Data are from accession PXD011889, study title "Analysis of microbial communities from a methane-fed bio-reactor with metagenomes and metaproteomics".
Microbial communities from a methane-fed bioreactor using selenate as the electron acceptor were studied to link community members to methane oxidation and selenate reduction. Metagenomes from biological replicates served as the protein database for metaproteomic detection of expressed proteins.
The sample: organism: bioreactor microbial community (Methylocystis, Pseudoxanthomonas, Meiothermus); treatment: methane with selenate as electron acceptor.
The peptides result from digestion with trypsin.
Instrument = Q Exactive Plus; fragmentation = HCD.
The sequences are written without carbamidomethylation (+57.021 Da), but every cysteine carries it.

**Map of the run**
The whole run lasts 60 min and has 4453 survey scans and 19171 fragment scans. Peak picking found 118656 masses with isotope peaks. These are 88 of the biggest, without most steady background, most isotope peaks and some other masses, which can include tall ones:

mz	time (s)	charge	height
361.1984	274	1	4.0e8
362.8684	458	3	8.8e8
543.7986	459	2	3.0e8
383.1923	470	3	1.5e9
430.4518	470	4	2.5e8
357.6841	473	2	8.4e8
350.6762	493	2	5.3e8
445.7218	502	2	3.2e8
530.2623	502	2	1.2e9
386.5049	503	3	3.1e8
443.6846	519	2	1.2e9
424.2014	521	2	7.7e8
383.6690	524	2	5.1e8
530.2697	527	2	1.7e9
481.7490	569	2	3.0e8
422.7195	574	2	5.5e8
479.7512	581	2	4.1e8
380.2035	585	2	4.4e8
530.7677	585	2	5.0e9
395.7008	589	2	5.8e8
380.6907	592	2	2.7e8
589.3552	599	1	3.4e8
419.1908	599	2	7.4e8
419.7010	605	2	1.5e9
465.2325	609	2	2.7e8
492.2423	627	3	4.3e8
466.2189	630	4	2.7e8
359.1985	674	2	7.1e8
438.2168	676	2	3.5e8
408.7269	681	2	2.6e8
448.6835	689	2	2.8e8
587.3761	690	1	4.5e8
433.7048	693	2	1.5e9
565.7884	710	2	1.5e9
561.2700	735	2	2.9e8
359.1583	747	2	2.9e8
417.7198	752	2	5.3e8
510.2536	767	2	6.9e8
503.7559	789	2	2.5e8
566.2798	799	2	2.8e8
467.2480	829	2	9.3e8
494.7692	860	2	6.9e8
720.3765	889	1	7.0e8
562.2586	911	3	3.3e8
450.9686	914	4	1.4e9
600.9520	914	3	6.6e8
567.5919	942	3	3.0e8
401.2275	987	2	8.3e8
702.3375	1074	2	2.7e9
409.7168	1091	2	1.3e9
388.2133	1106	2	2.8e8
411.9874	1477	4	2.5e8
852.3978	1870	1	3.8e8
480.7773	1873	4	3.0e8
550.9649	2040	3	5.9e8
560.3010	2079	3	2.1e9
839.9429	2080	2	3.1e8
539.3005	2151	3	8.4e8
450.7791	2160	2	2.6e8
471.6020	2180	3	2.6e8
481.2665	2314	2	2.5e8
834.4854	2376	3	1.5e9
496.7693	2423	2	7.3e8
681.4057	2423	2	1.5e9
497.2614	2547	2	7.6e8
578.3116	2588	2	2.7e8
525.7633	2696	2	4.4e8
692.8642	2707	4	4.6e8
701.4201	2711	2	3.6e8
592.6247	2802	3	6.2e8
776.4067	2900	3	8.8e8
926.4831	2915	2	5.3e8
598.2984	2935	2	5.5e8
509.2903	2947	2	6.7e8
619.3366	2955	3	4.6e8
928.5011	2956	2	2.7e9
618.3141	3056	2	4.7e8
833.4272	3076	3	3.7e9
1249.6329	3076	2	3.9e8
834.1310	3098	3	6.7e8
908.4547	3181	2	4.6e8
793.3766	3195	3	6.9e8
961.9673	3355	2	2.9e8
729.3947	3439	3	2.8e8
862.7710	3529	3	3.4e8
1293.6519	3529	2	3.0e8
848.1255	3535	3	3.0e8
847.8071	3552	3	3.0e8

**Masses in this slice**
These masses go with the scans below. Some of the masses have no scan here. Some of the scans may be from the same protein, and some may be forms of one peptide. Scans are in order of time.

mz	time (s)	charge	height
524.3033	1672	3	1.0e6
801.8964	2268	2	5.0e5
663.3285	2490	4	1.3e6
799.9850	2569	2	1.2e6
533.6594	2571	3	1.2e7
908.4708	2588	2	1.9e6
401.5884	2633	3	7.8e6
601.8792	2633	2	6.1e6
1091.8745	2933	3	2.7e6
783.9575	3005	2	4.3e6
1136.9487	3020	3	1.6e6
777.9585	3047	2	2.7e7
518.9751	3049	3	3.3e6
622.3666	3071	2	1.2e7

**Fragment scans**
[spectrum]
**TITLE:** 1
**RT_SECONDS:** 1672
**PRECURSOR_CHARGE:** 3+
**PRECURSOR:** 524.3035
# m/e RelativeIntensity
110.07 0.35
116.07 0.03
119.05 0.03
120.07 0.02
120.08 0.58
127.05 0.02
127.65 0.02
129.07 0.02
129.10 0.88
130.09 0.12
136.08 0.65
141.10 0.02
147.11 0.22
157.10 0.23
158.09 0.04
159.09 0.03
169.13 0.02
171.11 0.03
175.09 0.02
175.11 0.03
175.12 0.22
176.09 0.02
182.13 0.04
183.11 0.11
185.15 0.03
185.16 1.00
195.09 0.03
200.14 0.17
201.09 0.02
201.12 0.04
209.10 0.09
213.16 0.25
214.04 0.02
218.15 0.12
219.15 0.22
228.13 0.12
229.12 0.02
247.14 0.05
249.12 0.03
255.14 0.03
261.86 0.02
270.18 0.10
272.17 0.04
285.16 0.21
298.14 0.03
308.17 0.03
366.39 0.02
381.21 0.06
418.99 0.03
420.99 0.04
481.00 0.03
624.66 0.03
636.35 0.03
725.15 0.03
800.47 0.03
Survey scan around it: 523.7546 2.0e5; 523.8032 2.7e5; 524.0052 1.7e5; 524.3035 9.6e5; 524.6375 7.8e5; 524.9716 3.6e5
Annotation: no assignments
Rank 1: unidentified

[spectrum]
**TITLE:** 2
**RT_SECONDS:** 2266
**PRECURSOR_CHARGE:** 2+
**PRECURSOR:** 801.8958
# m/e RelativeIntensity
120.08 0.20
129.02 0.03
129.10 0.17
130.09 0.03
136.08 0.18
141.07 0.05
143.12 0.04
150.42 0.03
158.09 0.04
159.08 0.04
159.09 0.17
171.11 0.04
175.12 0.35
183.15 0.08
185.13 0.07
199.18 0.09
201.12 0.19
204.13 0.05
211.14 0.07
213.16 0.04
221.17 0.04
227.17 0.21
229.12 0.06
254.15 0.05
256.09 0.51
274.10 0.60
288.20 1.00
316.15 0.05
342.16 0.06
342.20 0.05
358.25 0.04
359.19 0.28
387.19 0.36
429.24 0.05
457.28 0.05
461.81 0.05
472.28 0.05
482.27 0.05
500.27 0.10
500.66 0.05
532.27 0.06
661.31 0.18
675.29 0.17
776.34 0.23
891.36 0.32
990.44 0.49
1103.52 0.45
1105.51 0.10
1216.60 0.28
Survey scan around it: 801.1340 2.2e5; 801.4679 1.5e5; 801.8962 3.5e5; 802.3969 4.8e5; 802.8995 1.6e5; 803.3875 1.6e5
Annotation:
175.12,y1
288.20,y2
532.27,y4
661.31,y5
776.34,y6
891.36,y7
990.44,y8
1103.52,y9
1216.60,y10
159.08,b2
274.10,b3
387.19,b4
500.27,b5
158.09,y1-NH3
141.07,b2-H2O
256.09,b3-H2O
482.27,b5-H2O
359.19,a4
472.28,a5
199.18,internal-IL-CO
201.12,internal-DI-CO
213.16,internal-IV
227.17,internal-IL
229.12,internal-DI
316.15,internal-SDI
342.20,internal-DIL
429.24,internal-SDIL
Rank 1: ASDILIVDDEEDIR, very high, 99%
Protein: Sigma-54-dependent Fis family transcriptional regulator (F7D13_00665, A0ABX6ED90, Methylocystis rosea)

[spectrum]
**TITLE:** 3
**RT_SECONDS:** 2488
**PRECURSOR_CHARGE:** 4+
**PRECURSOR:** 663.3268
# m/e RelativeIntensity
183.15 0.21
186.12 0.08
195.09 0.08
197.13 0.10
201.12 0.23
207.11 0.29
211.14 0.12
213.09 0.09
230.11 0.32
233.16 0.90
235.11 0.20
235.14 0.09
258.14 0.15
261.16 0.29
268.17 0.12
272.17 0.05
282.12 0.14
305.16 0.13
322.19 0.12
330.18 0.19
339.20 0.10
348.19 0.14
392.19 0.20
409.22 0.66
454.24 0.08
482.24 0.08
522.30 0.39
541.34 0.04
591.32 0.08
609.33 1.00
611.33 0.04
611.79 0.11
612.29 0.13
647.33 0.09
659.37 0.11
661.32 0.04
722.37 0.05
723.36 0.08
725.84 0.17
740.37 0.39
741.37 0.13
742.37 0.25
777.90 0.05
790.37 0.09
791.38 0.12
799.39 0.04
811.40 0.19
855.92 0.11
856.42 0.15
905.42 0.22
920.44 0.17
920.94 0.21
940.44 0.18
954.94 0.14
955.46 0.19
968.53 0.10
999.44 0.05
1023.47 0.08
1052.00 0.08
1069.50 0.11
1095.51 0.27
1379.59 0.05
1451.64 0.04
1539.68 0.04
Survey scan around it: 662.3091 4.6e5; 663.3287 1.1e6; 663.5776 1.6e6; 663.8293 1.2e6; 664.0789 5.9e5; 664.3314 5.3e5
Annotation:
322.19,y2
409.22,y3
522.30,y4
609.33,y5
740.37,y6
811.40,y7
940.44,y8
1069.50,y9
1539.68,y13
905.42,y15++
954.94,y16++
1023.47,y17++
1052.00,y18++
1095.51,y19++
261.16,b2
348.19,b3
855.92,b15++
920.44,b16++
305.16,y2-NH3
392.19,y3-NH3
591.32,y5-H2O
722.37,y6-H2O
723.36,y6-NH3
330.18,b3-H2O
233.16,a2
195.09,internal-GH
201.12,internal-SI
207.11,internal-FS-CO
235.11,internal-FS
258.14,internal-ISG
282.12,internal-SGH
856.42,b15++ isotope
920.94,b16++ isotope
Rank 1: LFSISGHVNRPCNVEEAMSISFR, very high, 99%
Protein: NADH-quinone oxidoreductase subunit F (nuoF, A0ABX6EIA7, Methylocystis rosea)

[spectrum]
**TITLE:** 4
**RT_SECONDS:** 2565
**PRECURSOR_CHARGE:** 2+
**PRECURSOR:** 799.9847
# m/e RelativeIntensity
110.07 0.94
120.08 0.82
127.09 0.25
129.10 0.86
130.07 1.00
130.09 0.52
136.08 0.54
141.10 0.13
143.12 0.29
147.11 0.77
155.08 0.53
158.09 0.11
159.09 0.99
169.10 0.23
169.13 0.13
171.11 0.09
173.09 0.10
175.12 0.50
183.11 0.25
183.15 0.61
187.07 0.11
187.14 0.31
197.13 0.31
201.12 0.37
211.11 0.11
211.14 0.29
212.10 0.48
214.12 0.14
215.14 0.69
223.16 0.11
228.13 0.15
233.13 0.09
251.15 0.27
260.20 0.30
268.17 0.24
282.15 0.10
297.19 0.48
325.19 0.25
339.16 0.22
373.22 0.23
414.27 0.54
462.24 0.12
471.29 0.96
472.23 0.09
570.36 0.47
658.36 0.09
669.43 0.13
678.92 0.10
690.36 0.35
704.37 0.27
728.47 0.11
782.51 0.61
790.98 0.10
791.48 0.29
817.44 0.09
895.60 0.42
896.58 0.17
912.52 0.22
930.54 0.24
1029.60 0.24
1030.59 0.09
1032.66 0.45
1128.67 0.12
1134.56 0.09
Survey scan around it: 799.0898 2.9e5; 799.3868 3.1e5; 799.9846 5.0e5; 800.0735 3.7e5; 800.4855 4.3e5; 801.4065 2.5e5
Annotation:
147.11,y1
260.20,y2
414.27,y4
471.29,y5
570.36,y6
895.60,y9
1032.66,y10
678.92,y14++
704.37,b7
1029.60,b10
1128.67,b11
129.10,y1-H2O
130.09,y1-NH3
282.15,b3-H2O
339.16,b4-H2O
215.14,a2
790.98,parent-H2O++
791.48,parent-NH3++
212.10,internal-GGP
228.13,internal-IGG
268.17,internal-GPI
325.19,internal-IGGP
110.07,H immonium
Rank 1: EIGGPIHVLIVGPGLK, high, 95%
Protein: Electron transfer flavoprotein subunit alpha (EHO51_14715, A0A3G8M7B7, Methylocystis rosea)

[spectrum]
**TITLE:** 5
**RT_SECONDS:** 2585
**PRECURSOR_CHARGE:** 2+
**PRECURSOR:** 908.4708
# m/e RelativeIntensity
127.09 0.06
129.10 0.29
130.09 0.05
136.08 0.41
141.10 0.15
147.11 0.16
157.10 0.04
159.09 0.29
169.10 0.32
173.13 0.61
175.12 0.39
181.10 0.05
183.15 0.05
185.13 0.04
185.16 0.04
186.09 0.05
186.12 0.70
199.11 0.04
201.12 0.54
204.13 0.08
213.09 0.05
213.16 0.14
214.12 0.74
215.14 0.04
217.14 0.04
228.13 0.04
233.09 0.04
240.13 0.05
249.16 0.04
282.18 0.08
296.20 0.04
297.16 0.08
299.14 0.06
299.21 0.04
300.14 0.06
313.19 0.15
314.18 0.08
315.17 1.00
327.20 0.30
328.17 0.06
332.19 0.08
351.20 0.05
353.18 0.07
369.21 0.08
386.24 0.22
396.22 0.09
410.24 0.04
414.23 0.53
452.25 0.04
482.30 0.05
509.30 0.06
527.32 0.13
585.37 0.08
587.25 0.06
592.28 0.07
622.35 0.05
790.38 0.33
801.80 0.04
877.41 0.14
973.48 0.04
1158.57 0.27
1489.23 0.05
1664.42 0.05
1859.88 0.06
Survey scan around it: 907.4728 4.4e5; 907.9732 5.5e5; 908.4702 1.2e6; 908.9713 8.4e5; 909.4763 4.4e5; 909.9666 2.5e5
Annotation:
147.11,y1
204.13,y2
332.19,y3
592.28,y5
790.38,y7
877.41,y8
201.12,b2
315.17,b3
414.23,b4
527.32,b5
129.10,y1-H2O
130.09,y1-NH3
186.12,y2-H2O
314.18,y3-H2O
297.16,b3-H2O
396.22,b4-H2O
509.30,b5-H2O
173.13,a2
386.24,a4
141.10,internal-PA-CO
169.10,internal-PA
181.10,internal-PT-H2O
185.13,internal-AL
185.16,internal-VL-CO
186.09,internal-QG
199.11,internal-PT
213.16,internal-VL
214.12,internal-VN
233.09,internal-TM
282.18,internal-PAL
300.14,internal-MPA
313.19,internal-VNV
327.20,internal-NVL
369.21,internal-PALS
587.25,internal-PTMEQ
Rank 1: TVNVLMPALSPTMEQGK, very high, 99%
Protein: Pyruvate dehydrogenase E1 component subunit beta (pdhB, A0A9W6GUT9, Methylocystis echinoides)

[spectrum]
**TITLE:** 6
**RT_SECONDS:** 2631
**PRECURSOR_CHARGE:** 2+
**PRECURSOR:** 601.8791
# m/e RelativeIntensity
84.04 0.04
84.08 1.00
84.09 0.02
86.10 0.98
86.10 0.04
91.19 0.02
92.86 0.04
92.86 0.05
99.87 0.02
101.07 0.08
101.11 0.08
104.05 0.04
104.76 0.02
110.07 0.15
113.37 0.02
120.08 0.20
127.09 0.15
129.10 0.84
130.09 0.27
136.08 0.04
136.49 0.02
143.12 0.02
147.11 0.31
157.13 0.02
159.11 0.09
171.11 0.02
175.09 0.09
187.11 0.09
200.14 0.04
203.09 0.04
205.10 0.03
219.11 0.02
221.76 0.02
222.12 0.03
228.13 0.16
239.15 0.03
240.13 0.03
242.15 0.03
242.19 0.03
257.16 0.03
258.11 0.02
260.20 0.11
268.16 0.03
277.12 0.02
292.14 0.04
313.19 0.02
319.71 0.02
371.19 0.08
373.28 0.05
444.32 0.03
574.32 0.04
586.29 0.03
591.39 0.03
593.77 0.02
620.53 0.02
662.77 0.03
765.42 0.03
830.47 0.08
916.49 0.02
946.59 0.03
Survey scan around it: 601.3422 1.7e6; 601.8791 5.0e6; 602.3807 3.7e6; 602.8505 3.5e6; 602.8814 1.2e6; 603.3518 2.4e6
Annotation:
147.11,y1
260.20,y2
373.28,y3
444.32,y4
591.39,y5
946.59,y8
257.16,b2
830.47,b7
129.10,y1-H2O
130.09,y1-NH3
242.19,y2-H2O
239.15,b2-H2O
240.13,b2-NH3
101.11,a1
371.19,internal-QEL
84.04,E-H2O immonium
84.08,K-NH3 immonium
86.10,L/I immonium
101.07,Q immonium
120.08,F immonium
Rank 1: KQELLFAILK, very high, 99%
Protein: Transcription termination factor Rho (rho, A0A9W6GQX9, Methylocystis echinoides)

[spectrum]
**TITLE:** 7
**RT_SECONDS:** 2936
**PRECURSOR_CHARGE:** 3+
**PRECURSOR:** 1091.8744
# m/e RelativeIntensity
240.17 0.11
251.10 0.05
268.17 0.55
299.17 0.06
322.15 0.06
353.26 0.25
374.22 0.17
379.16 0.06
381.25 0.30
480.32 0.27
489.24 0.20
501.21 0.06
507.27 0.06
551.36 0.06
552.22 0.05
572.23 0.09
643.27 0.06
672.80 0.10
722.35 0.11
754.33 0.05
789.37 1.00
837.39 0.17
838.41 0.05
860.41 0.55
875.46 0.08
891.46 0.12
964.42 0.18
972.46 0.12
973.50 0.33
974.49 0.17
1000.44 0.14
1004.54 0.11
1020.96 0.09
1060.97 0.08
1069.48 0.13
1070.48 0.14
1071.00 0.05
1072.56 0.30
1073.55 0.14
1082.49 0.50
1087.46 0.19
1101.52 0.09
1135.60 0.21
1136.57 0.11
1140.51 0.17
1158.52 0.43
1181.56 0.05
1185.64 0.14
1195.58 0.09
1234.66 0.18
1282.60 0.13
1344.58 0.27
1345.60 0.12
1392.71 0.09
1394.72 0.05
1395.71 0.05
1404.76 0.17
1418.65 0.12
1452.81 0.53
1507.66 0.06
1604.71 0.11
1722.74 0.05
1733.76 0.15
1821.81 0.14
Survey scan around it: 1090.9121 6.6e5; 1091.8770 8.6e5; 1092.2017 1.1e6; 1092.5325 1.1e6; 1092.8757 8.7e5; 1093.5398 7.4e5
Annotation: no assignments
Rank 1: none found

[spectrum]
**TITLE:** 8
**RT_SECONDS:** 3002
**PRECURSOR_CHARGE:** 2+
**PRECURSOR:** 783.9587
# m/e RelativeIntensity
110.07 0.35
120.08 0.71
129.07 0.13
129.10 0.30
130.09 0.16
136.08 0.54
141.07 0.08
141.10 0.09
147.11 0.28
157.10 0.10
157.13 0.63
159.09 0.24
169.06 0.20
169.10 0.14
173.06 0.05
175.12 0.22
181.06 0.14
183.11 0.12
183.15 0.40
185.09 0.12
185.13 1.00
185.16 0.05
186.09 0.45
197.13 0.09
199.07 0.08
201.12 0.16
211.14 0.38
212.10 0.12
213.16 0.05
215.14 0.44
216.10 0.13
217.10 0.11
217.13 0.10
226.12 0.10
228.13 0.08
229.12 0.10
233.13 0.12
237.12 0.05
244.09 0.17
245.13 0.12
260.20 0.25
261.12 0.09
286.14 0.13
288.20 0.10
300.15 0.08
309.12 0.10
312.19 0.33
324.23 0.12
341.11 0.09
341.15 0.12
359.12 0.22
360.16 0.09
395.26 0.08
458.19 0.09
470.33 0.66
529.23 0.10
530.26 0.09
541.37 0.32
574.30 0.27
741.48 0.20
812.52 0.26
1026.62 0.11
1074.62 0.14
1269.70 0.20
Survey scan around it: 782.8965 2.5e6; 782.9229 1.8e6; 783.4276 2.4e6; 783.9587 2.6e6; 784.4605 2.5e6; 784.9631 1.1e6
Annotation:
147.11,y1
260.20,y2
470.33,y4
541.37,y5
741.48,y7
812.52,y8
1026.62,y10
1269.70,y13
185.13,b2
129.10,y1-H2O
130.09,y1-NH3
157.13,a2
244.09,internal-DGA
286.14,internal-LDG
300.15,internal-ALD
324.23,internal-PLL
359.12,internal-DGAD
395.26,internal-IAPL
Rank 1: IALDGADVASIAPLLK, very high, 99%
Protein: Large ribosomal subunit protein uL10 (rplJ, A0A3G8M165, Methylocystis rosea)

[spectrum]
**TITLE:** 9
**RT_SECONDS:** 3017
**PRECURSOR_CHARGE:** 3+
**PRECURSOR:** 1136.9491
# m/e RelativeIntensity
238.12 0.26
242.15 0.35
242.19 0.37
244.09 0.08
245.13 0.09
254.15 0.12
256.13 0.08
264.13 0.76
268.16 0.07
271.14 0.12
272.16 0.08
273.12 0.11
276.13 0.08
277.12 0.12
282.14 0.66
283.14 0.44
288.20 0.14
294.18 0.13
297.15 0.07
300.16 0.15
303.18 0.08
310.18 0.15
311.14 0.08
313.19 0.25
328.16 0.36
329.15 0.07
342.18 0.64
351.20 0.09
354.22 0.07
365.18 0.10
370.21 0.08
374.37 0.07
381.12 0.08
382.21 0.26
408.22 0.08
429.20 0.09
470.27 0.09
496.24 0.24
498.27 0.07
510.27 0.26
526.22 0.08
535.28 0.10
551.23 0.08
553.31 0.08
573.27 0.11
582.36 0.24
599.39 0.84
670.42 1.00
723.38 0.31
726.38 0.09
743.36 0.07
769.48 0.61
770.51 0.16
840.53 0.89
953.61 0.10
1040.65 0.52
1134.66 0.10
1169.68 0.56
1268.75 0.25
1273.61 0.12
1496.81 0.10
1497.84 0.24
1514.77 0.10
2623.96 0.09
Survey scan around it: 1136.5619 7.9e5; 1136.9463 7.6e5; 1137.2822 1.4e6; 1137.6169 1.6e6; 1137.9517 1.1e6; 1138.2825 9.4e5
Annotation:
288.20,y2
599.39,y5
670.42,y6
769.48,y7
840.53,y8
953.61,y9
1040.65,y10
1169.68,y11
1268.75,y12
1496.81,y14
242.19,b2
1134.66,b11
1514.77,b14
582.36,y5-NH3
242.15,internal-AVA
245.13,internal-PF
254.15,internal-SIA-H2O
268.16,internal-VAP
271.14,internal-NVG
272.16,internal-SIA
282.14,internal-PTT-H2O
283.14,internal-PAN
300.16,internal-PTT
328.16,internal-VNN
342.18,internal-PPF
381.12,internal-YGC
382.21,internal-PANV
429.20,internal-TVNN
470.27,internal-KPPF
510.27,internal-PPFPA
Rank 1: LKPPFPANVGLYGCPTTVNNVESIAVAPTILR, high, 90%
Protein: NADH-quinone oxidoreductase subunit F (nuoF, A0ABX6EIA7, Methylocystis rosea)

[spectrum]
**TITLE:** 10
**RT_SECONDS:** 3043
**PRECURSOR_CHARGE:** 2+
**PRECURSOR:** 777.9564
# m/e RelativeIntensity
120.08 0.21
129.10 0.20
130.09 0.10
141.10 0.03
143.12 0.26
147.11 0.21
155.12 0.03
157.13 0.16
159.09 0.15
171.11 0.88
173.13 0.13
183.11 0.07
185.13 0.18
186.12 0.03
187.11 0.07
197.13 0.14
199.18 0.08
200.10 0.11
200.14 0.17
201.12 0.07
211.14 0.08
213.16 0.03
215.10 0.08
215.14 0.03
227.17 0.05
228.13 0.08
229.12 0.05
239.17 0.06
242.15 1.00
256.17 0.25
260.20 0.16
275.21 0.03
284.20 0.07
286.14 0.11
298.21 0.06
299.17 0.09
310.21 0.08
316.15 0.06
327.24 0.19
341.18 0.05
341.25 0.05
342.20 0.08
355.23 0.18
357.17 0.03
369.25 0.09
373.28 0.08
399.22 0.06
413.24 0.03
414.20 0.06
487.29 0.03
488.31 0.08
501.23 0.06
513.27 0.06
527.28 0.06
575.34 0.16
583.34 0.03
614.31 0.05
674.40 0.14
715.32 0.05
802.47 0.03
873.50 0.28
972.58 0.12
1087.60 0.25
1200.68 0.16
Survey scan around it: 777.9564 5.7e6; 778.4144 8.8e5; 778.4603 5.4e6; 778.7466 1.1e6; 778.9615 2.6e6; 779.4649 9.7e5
Annotation:
147.11,y1
260.20,y2
373.28,y3
488.31,y4
575.34,y5
674.40,y6
802.47,y7
873.50,y8
1087.60,y10
1200.68,y11
171.11,b2
242.15,b3
355.23,b4
583.34,b6
129.10,y1-H2O
130.09,y1-NH3
143.12,a2
327.24,a4
157.13,internal-AL-CO
185.13,internal-AL
187.11,internal-VS
199.18,internal-LL-CO
200.10,internal-AQ
200.14,internal-QV-CO
201.12,internal-LD-CO
215.10,internal-DV
227.17,internal-LL
228.13,internal-QV
229.12,internal-LD
256.17,internal-AAL
286.14,internal-DVA
298.21,internal-ALL
299.17,internal-VAQ
316.15,internal-SDI
342.20,internal-LLD
369.25,internal-AALL
399.22,internal-LDVA
413.24,internal-ALLD
414.20,internal-DVAQ
Rank 1: VAALLDVAQVSDIIK, very high, 99%
Protein: a variant or close relative of Electron transfer flavoprotein subunit alpha (EHO51_14715, A0A3G8M7B7, Methylocystis rosea)

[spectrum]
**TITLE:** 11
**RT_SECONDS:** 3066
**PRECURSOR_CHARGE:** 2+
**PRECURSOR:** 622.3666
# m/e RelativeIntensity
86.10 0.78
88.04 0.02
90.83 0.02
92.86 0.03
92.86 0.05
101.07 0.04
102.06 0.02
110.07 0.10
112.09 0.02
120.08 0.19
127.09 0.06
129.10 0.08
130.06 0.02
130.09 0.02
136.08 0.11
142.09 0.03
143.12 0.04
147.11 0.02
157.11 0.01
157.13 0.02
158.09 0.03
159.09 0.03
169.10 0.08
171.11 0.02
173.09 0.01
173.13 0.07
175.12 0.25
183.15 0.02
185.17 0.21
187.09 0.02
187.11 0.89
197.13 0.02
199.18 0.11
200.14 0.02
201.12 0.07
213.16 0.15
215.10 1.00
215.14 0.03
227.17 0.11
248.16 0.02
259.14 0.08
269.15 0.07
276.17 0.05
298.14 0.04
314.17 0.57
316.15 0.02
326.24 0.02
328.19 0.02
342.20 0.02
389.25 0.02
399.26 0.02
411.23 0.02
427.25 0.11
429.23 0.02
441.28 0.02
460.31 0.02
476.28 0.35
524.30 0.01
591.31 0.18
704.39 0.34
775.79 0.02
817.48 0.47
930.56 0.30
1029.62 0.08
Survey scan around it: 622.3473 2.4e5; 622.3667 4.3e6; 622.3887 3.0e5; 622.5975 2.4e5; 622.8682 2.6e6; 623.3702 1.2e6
Annotation:
175.12,y1
276.17,y2
389.25,y3
476.28,y4
591.31,y5
704.39,y6
817.48,y7
930.56,y8
215.10,b2
314.17,b3
427.25,b4
157.11,y1-H2O
158.09,y1-NH3
259.14,y2-NH3
88.04,a1
187.11,a2
173.13,internal-SI-CO
185.17,internal-VI-CO
199.18,internal-IL-CO
201.12,internal-SI
213.16,internal-VI
227.17,internal-IL
298.14,internal-LDS-H2O
316.15,internal-LDS
326.24,internal-VIL
342.20,internal-LLD
429.23,internal-LLDS
86.10,L/I immonium
112.09,R-NH3 immonium
Rank 1: DVVILLDSITR, very high, 99%
Protein: Transcription termination factor Rho (rho, A0A9W6GQX9, Methylocystis echinoides)

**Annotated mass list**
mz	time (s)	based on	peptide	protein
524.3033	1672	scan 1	unassigned	-
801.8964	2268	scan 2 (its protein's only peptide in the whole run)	ASDILIVDDEEDIR	Sigma-54-dependent Fis family transcriptional regulator (A0ABX6ED90) (rests on one peptide)
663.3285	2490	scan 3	LFSISGHVNRPCNVEEAMSISFR	nuoF
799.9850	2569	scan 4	EIGGPIHVLIVGPGLK	Electron transfer flavoprotein subunit alpha (A0A3G8M7B7)
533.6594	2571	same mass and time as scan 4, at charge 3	EIGGPIHVLIVGPGLK	Electron transfer flavoprotein subunit alpha (A0A3G8M7B7)
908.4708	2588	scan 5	TVNVLMPALSPTMEQGK	pdhB
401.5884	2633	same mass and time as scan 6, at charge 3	KQELLFAILK	rho
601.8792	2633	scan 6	KQELLFAILK	rho
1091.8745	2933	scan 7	unassigned	-
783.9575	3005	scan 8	IALDGADVASIAPLLK	rplJ
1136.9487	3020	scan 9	LKPPFPANVGLYGCPTTVNNVESIAVAPTILR	nuoF
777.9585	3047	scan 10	VAALLDVAQVSDIIK	a variant or close relative of Electron transfer flavoprotein subunit alpha (A0A3G8M7B7)
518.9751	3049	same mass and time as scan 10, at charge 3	VAALLDVAQVSDIIK	a variant or close relative of Electron transfer flavoprotein subunit alpha (A0A3G8M7B7)
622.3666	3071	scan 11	DVVILLDSITR	rho

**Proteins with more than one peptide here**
- Scans 3 and 9: 2 peptides of NADH-quinone oxidoreductase subunit F (nuoF, A0ABX6EIA7, Methylocystis rosea). These scans cover residues 192-223 and 242-264 of its 434 residues.
- Scans 4 and 10: 2 peptides of Electron transfer flavoprotein subunit alpha (EHO51_14715, A0A3G8M7B7, Methylocystis rosea) or of its close relatives.
- Scans 6 and 11: 2 peptides of Transcription termination factor Rho (rho, A0A9W6GQX9, Methylocystis echinoides). These scans cover residues 34-43 and 262-272 of its 422 residues.